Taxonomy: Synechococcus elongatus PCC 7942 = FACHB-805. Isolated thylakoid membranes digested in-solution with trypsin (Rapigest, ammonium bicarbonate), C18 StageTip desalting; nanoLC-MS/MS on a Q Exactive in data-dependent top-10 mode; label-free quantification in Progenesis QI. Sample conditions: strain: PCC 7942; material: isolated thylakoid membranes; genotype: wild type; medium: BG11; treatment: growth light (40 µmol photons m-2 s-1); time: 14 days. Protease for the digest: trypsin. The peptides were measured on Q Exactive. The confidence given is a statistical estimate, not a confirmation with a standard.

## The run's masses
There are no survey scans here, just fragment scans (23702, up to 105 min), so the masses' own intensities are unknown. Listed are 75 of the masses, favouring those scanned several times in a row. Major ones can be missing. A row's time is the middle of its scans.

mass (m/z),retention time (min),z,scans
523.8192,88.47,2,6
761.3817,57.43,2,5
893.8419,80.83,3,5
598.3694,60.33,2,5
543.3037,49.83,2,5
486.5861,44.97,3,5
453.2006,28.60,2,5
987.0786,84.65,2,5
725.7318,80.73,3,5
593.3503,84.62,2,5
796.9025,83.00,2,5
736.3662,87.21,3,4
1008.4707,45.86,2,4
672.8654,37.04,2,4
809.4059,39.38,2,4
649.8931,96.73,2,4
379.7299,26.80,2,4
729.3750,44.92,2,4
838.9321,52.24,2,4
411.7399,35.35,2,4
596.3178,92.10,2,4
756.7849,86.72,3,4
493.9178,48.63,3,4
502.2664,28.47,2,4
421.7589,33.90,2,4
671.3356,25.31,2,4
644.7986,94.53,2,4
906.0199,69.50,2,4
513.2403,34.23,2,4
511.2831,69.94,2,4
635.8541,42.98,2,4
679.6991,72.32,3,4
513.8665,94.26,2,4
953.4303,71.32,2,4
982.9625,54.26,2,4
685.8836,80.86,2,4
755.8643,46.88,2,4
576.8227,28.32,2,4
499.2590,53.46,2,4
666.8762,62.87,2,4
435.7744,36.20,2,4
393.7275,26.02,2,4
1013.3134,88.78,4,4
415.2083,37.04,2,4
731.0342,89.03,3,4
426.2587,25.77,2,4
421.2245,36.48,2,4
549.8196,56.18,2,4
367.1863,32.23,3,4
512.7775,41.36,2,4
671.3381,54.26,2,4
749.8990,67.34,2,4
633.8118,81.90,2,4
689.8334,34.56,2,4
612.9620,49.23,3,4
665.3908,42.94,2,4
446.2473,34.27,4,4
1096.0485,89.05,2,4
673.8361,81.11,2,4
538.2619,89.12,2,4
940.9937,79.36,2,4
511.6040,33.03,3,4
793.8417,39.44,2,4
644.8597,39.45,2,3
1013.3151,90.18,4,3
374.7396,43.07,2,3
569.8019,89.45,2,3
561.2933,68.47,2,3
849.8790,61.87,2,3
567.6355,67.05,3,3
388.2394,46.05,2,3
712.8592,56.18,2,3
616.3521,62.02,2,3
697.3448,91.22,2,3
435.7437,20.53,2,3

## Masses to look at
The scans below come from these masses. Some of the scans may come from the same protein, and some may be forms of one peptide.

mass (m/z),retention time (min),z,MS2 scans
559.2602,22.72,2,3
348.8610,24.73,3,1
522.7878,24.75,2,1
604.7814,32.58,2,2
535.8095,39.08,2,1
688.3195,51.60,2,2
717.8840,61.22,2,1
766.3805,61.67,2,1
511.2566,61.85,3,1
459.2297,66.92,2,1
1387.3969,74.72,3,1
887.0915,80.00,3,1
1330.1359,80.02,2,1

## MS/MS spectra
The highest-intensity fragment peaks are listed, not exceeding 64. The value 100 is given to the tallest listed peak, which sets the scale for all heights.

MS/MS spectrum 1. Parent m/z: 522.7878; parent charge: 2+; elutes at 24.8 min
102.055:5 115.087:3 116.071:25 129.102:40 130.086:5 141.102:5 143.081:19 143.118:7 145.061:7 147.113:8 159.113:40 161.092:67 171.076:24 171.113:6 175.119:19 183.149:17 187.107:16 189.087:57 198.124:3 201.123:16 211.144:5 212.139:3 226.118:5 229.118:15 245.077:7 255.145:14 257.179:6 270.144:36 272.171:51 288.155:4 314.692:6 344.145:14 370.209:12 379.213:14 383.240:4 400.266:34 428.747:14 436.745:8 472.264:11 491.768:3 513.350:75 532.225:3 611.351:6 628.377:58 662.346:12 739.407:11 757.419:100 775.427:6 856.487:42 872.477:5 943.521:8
Match: TSVEDIKPR (confident, 99%)
Fragment assignments: 102.055 is imm E, 159.113 is internal-SV-CO, 161.092 is a2, 171.076 is b2-H2O, 175.119 is y1, 187.107 is internal-SV, 189.087 is b2, 201.123 is internal-VE-CO, 229.118 is internal-VE, 245.077 is internal-ED, 255.145 is y2-NH3, 257.179 is y4^2+, 270.144 is b3-H2O, 272.171 is y2, 288.155 is b3, 314.692 is y5^2+, 344.145 is internal-VED, 370.209 is y6-H2O^2+, 379.213 is y6^2+, 383.240 is y3-NH3, 400.266 is y3, 428.747 is y7^2+, 472.264 is y8^2+, 513.350 is y4, 532.225 is b5, 611.351 is y5-NH3, 628.377 is y5, 739.407 is y6-H2O, 757.419 is y6, 856.487 is y7, 943.521 is y8

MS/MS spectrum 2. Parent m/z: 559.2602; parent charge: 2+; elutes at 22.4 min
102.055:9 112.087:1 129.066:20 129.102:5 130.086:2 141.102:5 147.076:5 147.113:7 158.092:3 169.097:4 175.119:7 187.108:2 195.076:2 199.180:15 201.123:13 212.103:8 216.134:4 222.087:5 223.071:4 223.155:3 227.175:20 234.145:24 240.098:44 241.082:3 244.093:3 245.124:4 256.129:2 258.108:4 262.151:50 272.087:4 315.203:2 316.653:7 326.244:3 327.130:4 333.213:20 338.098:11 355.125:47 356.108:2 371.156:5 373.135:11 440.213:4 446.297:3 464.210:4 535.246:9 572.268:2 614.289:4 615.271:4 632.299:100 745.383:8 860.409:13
Match: EQDIPASDSR (confident, 99%)
Fragment assignments: 102.055 is a1, 112.087 is imm R-NH3, 141.102 is internal-PA-CO, 158.092 is y1-NH3, 169.097 is internal-PA, 175.119 is y1, 240.098 is b2-H2O, 241.082 is b2-NH3, 244.093 is internal-QD, 245.124 is y2-NH3, 256.129 is internal-PAS, 258.108 is b2, 262.151 is y2, 316.653 is y6^2+, 355.125 is b3-H2O, 356.108 is b3-NH3, 371.156 is internal-PASD, 373.135 is b3, 464.210 is y4, 535.246 is y5, 614.289 is y6-H2O, 615.271 is y6-NH3, 632.299 is y6, 745.383 is y7, 860.409 is y8

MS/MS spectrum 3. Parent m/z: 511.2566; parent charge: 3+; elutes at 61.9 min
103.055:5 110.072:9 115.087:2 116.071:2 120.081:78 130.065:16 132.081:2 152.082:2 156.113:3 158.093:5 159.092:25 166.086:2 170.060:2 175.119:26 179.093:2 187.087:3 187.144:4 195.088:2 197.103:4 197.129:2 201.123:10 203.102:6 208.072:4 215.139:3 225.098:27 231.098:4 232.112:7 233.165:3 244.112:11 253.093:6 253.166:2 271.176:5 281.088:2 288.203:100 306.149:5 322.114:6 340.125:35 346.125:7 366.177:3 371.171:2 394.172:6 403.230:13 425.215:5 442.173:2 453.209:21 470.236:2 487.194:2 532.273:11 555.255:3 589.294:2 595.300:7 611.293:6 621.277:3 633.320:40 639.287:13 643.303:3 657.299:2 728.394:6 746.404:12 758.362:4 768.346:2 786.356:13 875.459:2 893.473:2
Match: SHDLWFLTEDIR (confident, 99%)
Fragment assignments: 110.072 is imm H, 120.081 is imm F, 158.093 is y1-NH3, 159.092 is imm W, 175.119 is y1, 187.144 is internal-LT-CO, 197.103 is a2, 197.129 is internal-LT-H2O, 203.102 is internal-TE-CO, 215.139 is internal-LT, 225.098 is b2, 231.098 is internal-TE, 253.093 is internal-HD, 271.176 is y2-NH3, 288.203 is y2, 322.114 is b3-H2O, 340.125 is b3, 346.125 is internal-TED, 366.177 is internal-HDL, 403.230 is y3, 425.215 is a4, 453.209 is b4, 532.273 is y4, 611.293 is a5, 621.277 is b5-H2O, 633.320 is y5, 639.287 is b5, 728.394 is y6-H2O, 746.404 is y6, 758.362 is a6, 768.346 is b6-H2O, 786.356 is b6, 875.459 is y7-H2O, 893.473 is y7

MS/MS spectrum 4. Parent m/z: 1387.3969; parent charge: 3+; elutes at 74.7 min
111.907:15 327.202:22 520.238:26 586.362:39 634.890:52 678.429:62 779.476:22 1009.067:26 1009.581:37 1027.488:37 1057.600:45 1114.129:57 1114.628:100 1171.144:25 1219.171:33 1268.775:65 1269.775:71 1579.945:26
Match: no confident match

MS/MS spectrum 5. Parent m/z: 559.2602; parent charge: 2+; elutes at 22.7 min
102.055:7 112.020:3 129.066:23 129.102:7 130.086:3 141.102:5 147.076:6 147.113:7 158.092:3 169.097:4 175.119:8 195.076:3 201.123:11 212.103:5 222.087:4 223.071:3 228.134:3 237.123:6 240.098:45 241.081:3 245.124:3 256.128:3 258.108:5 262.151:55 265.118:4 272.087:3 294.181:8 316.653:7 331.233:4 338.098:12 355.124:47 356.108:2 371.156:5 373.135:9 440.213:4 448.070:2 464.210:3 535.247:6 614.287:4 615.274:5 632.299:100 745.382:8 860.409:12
The same precursor as scan 2 and at about the same time. Recurring here: that scan's y1, y2, y4, y5, y6, y6^2+, y7 and y8.
Match: EQDIPASDSR (confident, 99%)
Fragment assignments: 102.055 is a1, 141.102 is internal-PA-CO, 158.092 is y1-NH3, 169.097 is internal-PA, 175.119 is y1, 240.098 is b2-H2O, 241.081 is b2-NH3, 245.124 is y2-NH3, 256.128 is internal-PAS, 258.108 is b2, 262.151 is y2, 316.653 is y6^2+, 355.124 is b3-H2O, 356.108 is b3-NH3, 371.156 is internal-PASD, 373.135 is b3, 464.210 is y4, 535.247 is y5, 614.287 is y6-H2O, 615.274 is y6-NH3, 632.299 is y6, 745.382 is y7, 860.409 is y8

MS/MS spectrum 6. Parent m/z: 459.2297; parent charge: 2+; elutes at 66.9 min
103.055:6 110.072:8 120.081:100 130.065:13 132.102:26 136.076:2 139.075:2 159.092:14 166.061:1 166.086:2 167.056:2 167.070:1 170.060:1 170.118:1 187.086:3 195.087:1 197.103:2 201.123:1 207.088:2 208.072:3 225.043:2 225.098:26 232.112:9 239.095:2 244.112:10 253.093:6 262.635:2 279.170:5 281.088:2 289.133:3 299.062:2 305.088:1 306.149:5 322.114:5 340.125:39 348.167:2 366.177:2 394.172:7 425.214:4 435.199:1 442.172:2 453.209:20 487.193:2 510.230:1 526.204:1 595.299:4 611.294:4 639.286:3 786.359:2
Against scan 3, this peptide measures about 614.30 Da lighter. Recurring here: that scan's b2, b3, b4, b5 and b6. Shifted by that mass: scan 3's y6 to 132.102 (y1 here), y7 to 279.170 (y2 here).
Match: SHDLWFL (probable, 95%)
Fragment assignments: 110.072 is imm H, 120.081 is imm F, 132.102 is y1, 159.092 is imm W, 197.103 is a2, 207.088 is b2-H2O, 225.098 is b2, 253.093 is internal-HD, 279.170 is y2, 322.114 is b3-H2O, 340.125 is b3, 366.177 is internal-HDL, 425.214 is a4, 435.199 is b4-H2O, 453.209 is b4, 611.294 is a5, 639.286 is b5, 786.359 is b6

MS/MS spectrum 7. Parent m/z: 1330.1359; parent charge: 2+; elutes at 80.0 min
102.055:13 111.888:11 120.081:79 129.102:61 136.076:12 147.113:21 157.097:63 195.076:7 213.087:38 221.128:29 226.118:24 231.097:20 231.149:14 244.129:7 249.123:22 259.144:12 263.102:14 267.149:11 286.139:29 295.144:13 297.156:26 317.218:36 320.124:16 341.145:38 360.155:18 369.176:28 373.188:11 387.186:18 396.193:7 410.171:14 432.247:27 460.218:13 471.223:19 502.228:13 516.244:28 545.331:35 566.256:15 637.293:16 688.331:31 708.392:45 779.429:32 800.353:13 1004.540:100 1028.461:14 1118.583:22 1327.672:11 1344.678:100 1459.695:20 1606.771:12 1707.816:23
Match: GVETFFDGVTFDPENPQAYLDGLK (confident, 99%)
Fragment assignments: 102.055 is imm E, 120.081 is imm F, 129.102 is a2, 136.076 is imm Y, 147.113 is y1, 157.097 is b2, 213.087 is internal-DP, 221.128 is internal-TF-CO, 226.118 is internal-PQ, 231.097 is internal-ET, 249.123 is internal-TF, 263.102 is internal-FD, 267.149 is internal-FF-CO, 286.139 is b3, 295.144 is internal-FF, 297.156 is internal-PQA, 317.218 is y3, 320.124 is internal-FDG, 341.145 is internal-PEN, 360.155 is internal-FDP, 369.176 is b4-H2O, 387.186 is b4, 396.193 is internal-TFF, 410.171 is internal-FFD, 432.247 is y4, 460.218 is internal-PQAY, 516.244 is b5-H2O, 545.331 is y5, 566.256 is internal-PENPQ, 637.293 is internal-PENPQA, 688.331 is internal-PQAYLD, 708.392 is y6, 779.429 is y7, 1004.540 is y9, 1118.583 is y10, 1344.678 is y12, 1459.695 is y13, 1606.771 is y14, 1707.816 is y15

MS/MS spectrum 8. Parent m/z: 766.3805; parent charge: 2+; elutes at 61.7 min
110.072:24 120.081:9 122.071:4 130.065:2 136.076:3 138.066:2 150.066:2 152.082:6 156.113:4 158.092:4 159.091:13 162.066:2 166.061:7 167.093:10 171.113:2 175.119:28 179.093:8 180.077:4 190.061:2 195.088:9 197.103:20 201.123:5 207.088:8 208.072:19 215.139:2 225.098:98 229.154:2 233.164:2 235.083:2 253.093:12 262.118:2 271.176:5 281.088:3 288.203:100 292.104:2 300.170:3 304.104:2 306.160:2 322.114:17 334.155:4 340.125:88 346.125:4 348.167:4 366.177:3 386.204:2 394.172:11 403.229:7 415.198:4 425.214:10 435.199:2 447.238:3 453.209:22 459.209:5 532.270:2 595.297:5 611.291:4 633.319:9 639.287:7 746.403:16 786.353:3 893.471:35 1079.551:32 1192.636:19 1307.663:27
Same neutral mass as scan 3, in a different charge state and at about the same time. The peaks in common include that scan's b6, y1, y2, y3, y4, y5, y6 and y7.
Match: SHDLWFLTEDIR (confident, 99%)
Fragment assignments: 110.072 is imm H, 120.081 is imm F, 158.092 is y1-NH3, 159.091 is imm W, 175.119 is y1, 197.103 is a2, 207.088 is b2-H2O, 215.139 is internal-LT, 225.098 is b2, 253.093 is internal-HD, 271.176 is y2-NH3, 288.203 is y2, 300.170 is internal-LW, 306.160 is internal-WF-CO, 322.114 is b3-H2O, 334.155 is internal-WF, 340.125 is b3, 346.125 is internal-TED, 366.177 is internal-HDL, 386.204 is y3-NH3, 403.229 is y3, 415.198 is internal-DLW, 425.214 is a4, 435.199 is b4-H2O, 447.238 is y7^2+, 453.209 is b4, 459.209 is internal-LTED, 532.270 is y4, 611.291 is a5, 633.319 is y5, 639.287 is b5, 746.403 is y6, 786.353 is b6, 893.471 is y7, 1079.551 is y8, 1192.636 is y9, 1307.663 is y10

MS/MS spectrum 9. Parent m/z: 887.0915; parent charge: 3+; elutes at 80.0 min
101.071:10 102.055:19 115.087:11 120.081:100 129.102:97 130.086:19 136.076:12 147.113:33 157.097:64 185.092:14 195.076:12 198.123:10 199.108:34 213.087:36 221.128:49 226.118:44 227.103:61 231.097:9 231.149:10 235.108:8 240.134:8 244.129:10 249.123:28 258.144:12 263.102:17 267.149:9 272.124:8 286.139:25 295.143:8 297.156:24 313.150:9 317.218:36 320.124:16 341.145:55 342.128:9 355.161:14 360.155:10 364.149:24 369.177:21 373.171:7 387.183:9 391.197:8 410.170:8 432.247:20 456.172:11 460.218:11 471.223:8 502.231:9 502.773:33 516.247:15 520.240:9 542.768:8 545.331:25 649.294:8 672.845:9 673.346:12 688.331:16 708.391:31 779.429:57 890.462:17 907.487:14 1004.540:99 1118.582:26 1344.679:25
Same neutral mass as scan 7, at another charge and at about the same time. Shared peaks include scan 7's y3, y4, y5, y6, y7, y9, y10 and y12.
Match: GVETFFDGVTFDPENPQAYLDGLK (confident, 99%)
Fragment assignments: 101.071 is imm Q, 102.055 is imm E, 120.081 is imm F, 129.102 is a2, 130.086 is y1-NH3, 136.076 is imm Y, 147.113 is y1, 157.097 is b2, 185.092 is internal-DP-CO, 198.123 is internal-PQ-CO, 199.108 is internal-PE-CO, 213.087 is internal-DP, 221.128 is internal-TF-CO, 226.118 is internal-PQ, 227.103 is internal-PE, 231.097 is internal-ET, 235.108 is internal-AY, 249.123 is internal-TF, 258.144 is a3, 263.102 is internal-FD, 267.149 is internal-FF-CO, 272.124 is internal-DGV, 286.139 is b3, 295.143 is internal-FF, 297.156 is internal-PQA, 317.218 is y3, 320.124 is internal-FDG, 341.145 is internal-PEN, 342.128 is internal-DPE, 360.155 is internal-FDP, 364.149 is internal-TFD, 369.177 is b4-H2O, 373.171 is internal-DGVT, 387.183 is b4, 410.170 is internal-FFD, 432.247 is y4, 456.172 is internal-DPEN, 460.218 is internal-PQAY, 502.773 is y9^2+, 516.247 is b5-H2O, 545.331 is y5, 672.845 is y12^2+, 673.346 is y12^2+ M+1, 688.331 is internal-PQAYLD, 708.391 is y6, 779.429 is y7, 890.462 is y8-NH3, 907.487 is y8, 1004.540 is y9, 1118.582 is y10, 1344.679 is y12

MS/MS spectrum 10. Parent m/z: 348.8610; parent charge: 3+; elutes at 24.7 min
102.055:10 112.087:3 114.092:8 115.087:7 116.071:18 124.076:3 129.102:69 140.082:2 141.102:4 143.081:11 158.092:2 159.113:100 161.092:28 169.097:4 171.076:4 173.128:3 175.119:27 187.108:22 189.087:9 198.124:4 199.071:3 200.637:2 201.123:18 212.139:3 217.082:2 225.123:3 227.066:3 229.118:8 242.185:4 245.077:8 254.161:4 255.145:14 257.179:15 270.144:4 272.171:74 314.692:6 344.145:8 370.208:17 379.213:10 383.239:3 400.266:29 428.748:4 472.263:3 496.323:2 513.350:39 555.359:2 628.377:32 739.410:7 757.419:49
Same neutral mass as scan 1, at another charge and at about the same time. Recurring here: scan 1's y4, y4^2+, y5, y5^2+, y6, y6^2+, y7^2+ and y8^2+.
Match: TSVEDIKPR (confident, 99%)
Fragment assignments: 102.055 is imm E, 112.087 is imm R-NH3, 158.092 is y1-NH3, 159.113 is internal-SV-CO, 161.092 is a2, 169.097 is internal-SV-H2O, 171.076 is b2-H2O, 175.119 is y1, 187.108 is internal-SV, 189.087 is b2, 200.637 is y3^2+, 201.123 is internal-VE-CO, 217.082 is internal-ED-CO, 227.066 is internal-ED-H2O, 229.118 is internal-VE, 242.185 is internal-IK, 245.077 is internal-ED, 254.161 is y2-H2O, 255.145 is y2-NH3, 257.179 is y4^2+, 270.144 is b3-H2O, 272.171 is y2, 314.692 is y5^2+, 344.145 is internal-VED, 370.208 is y6-H2O^2+, 379.213 is y6^2+, 383.239 is y3-NH3, 400.266 is y3, 428.748 is y7^2+, 472.263 is y8^2+, 496.323 is y4-NH3, 513.350 is y4, 628.377 is y5, 739.410 is y6-H2O, 757.419 is y6

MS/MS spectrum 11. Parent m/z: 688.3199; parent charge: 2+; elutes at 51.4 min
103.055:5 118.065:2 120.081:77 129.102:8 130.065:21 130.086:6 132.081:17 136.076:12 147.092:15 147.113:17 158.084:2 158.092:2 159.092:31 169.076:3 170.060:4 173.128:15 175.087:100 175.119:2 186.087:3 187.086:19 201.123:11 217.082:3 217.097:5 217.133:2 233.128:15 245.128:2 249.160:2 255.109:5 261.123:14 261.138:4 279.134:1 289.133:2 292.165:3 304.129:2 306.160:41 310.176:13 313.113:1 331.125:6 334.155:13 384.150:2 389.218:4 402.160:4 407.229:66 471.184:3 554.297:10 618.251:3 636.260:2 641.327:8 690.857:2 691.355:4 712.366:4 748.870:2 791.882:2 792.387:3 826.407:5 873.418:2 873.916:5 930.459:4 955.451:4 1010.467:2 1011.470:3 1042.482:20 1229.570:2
Match: FWSENASFPYK (confident, 98%)
Fragment assignments: 120.081 is imm F, 129.102 is y1-H2O, 130.086 is y1-NH3, 136.076 is imm Y, 147.113 is y1, 158.092 is internal-NA-CO, 159.092 is imm W, 186.087 is internal-NA, 217.082 is internal-SE, 217.133 is internal-FP-CO, 233.128 is internal-PY-CO, 245.128 is internal-FP, 261.123 is internal-PY, 292.165 is y2-H2O, 306.160 is a2, 310.176 is y2, 313.113 is internal-SEN-H2O, 331.125 is internal-SEN, 334.155 is b2, 389.218 is y3-H2O, 402.160 is internal-SENA, 407.229 is y3, 554.297 is y4, 641.327 is y5, 712.366 is y6, 826.407 is y7, 955.451 is y8, 1042.482 is y9

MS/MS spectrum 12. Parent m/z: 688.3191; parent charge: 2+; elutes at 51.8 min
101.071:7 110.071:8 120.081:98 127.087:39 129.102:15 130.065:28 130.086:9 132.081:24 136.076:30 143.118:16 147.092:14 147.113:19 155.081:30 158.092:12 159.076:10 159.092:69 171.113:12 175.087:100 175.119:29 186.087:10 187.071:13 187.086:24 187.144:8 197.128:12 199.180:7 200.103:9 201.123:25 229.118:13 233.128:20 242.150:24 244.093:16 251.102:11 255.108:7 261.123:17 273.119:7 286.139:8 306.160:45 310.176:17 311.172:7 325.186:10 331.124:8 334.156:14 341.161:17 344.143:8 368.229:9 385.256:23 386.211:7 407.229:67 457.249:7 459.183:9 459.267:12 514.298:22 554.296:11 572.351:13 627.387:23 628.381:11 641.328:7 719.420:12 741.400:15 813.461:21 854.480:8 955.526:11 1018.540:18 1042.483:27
Same precursor as scan 11 and at about the same time. Shared peaks include scan 11's b2, y1, y2, y3, y4, y5 and y9.
Match: FWSENASFPYK (confident, 99%)
Fragment assignments: 120.081 is imm F, 129.102 is y1-H2O, 130.086 is y1-NH3, 136.076 is imm Y, 147.113 is y1, 159.092 is imm W, 255.108 is internal-NAS-H2O, 273.119 is internal-NAS, 306.160 is a2, 310.176 is y2, 331.124 is internal-SEN, 334.156 is b2, 407.229 is y3, 554.296 is y4, 641.328 is y5, 1042.483 is y9

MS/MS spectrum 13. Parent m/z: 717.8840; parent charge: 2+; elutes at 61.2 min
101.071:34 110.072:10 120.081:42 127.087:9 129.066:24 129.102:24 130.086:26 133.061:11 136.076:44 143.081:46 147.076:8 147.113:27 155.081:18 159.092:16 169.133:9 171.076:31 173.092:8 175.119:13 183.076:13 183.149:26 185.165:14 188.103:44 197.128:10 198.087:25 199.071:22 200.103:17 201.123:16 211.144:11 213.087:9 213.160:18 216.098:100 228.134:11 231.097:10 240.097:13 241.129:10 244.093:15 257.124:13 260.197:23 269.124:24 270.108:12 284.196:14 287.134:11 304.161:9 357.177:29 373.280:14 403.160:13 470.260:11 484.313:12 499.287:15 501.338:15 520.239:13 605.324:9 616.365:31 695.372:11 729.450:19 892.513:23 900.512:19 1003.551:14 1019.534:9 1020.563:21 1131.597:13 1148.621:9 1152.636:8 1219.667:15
Match: NTAQQYLDQLLK (confident, 99%)
Fragment assignments: 101.071 is imm Q, 129.102 is y1-H2O, 130.086 is y1-NH3, 136.076 is imm Y, 147.113 is y1, 155.081 is internal-TA-H2O, 173.092 is internal-TA, 188.103 is a2, 198.087 is b2-H2O, 199.071 is b2-NH3, 200.103 is internal-AQ, 216.098 is b2, 244.093 is internal-DQ, 257.124 is internal-QQ, 260.197 is y2, 269.124 is b3-H2O, 270.108 is b3-NH3, 287.134 is b3, 357.177 is internal-LDQ, 373.280 is y3, 470.260 is internal-LDQL, 484.313 is y4-NH3, 501.338 is y4, 520.239 is internal-QYLD, 616.365 is y5, 729.450 is y6, 892.513 is y7, 1003.551 is y8-NH3, 1020.563 is y8, 1131.597 is y9-NH3, 1148.621 is y9, 1219.667 is y10

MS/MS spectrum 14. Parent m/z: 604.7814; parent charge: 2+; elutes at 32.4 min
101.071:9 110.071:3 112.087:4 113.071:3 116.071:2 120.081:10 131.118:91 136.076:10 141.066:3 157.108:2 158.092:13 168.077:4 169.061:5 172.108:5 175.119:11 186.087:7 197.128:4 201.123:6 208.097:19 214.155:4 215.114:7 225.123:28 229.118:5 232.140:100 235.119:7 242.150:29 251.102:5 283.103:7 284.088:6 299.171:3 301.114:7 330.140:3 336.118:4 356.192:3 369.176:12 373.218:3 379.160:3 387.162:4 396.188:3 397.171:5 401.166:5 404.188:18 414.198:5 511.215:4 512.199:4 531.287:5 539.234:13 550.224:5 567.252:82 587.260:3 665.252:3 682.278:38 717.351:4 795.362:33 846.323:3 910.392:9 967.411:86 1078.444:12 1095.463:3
Match: LQGDIDYGDGR (confident, 99%)
Fragment assignments: 101.071 is imm Q, 112.087 is imm R-NH3, 136.076 is imm Y, 157.108 is y1-H2O, 158.092 is y1-NH3, 175.119 is y1, 186.087 is internal-QG, 201.123 is internal-DI-CO, 214.155 is a2, 215.114 is y2-NH3, 225.123 is b2-NH3, 229.118 is internal-DI, 232.140 is y2, 242.150 is b2, 299.171 is b3, 301.114 is internal-QGD, 330.140 is y3-NH3, 336.118 is internal-DYG, 387.162 is y4-NH3, 396.188 is b4-H2O, 397.171 is b4-NH3, 401.166 is internal-GDID, 404.188 is y4, 414.198 is b4, 539.234 is y10-H2O^2+, 550.224 is y5-NH3, 567.252 is y5, 665.252 is y6-NH3, 682.278 is y6, 795.362 is y7, 910.392 is y8, 967.411 is y9, 1078.444 is y10-NH3, 1095.463 is y10

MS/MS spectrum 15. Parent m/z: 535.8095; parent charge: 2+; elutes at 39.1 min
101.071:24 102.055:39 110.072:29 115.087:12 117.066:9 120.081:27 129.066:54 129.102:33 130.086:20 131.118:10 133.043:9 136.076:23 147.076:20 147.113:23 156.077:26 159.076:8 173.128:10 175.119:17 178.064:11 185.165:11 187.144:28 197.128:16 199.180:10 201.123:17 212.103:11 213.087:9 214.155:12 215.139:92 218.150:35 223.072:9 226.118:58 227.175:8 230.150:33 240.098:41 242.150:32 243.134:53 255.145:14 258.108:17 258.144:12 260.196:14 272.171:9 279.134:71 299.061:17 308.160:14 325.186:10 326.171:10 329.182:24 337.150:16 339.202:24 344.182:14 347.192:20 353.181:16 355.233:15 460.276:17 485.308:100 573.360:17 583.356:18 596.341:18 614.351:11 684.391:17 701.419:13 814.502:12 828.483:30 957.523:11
Match: IETLEPQLK (confident, 99%)
Fragment assignments: 101.071 is imm Q, 102.055 is imm E, 129.102 is y1-H2O, 130.086 is y1-NH3, 147.113 is y1, 215.139 is a2, 243.134 is b2, 260.196 is y2, 326.171 is b3-H2O, 339.202 is internal-PQL, 344.182 is b3, 485.308 is y4, 596.341 is y5-H2O, 614.351 is y5, 828.483 is y7, 957.523 is y8

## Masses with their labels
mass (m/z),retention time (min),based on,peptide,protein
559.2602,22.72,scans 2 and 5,EQDIPASDSR,nrtA
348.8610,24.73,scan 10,TSVEDIKPR,nrtA
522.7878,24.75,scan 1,TSVEDIKPR,nrtA
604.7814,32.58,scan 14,LQGDIDYGDGR,nrtA
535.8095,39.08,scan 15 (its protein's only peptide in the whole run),IETLEPQLK,gatA (rests on one peptide)
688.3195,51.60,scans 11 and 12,FWSENASFPYK,nrtA
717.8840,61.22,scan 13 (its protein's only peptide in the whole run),NTAQQYLDQLLK,Uncharacterized protein SEN0028 (Q8GJL3) (rests on one peptide)
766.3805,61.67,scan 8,SHDLWFLTEDIR,nrtA
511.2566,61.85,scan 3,SHDLWFLTEDIR,nrtA
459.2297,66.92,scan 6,SHDLWFL,nrtA
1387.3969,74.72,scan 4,no label,-
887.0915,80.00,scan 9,GVETFFDGVTFDPENPQAYLDGLK,nrtA
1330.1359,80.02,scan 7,GVETFFDGVTFDPENPQAYLDGLK,nrtA

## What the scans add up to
- Scans 1, 2, 3, 5, 6, 7, 8, 9, 10, 11, 12 and 14: 7 peptides of Nitrate/nitrite binding protein NrtA (nrtA, P38043). These scans cover residues 319-338, 349-371 and 404-437 of its 443 residues.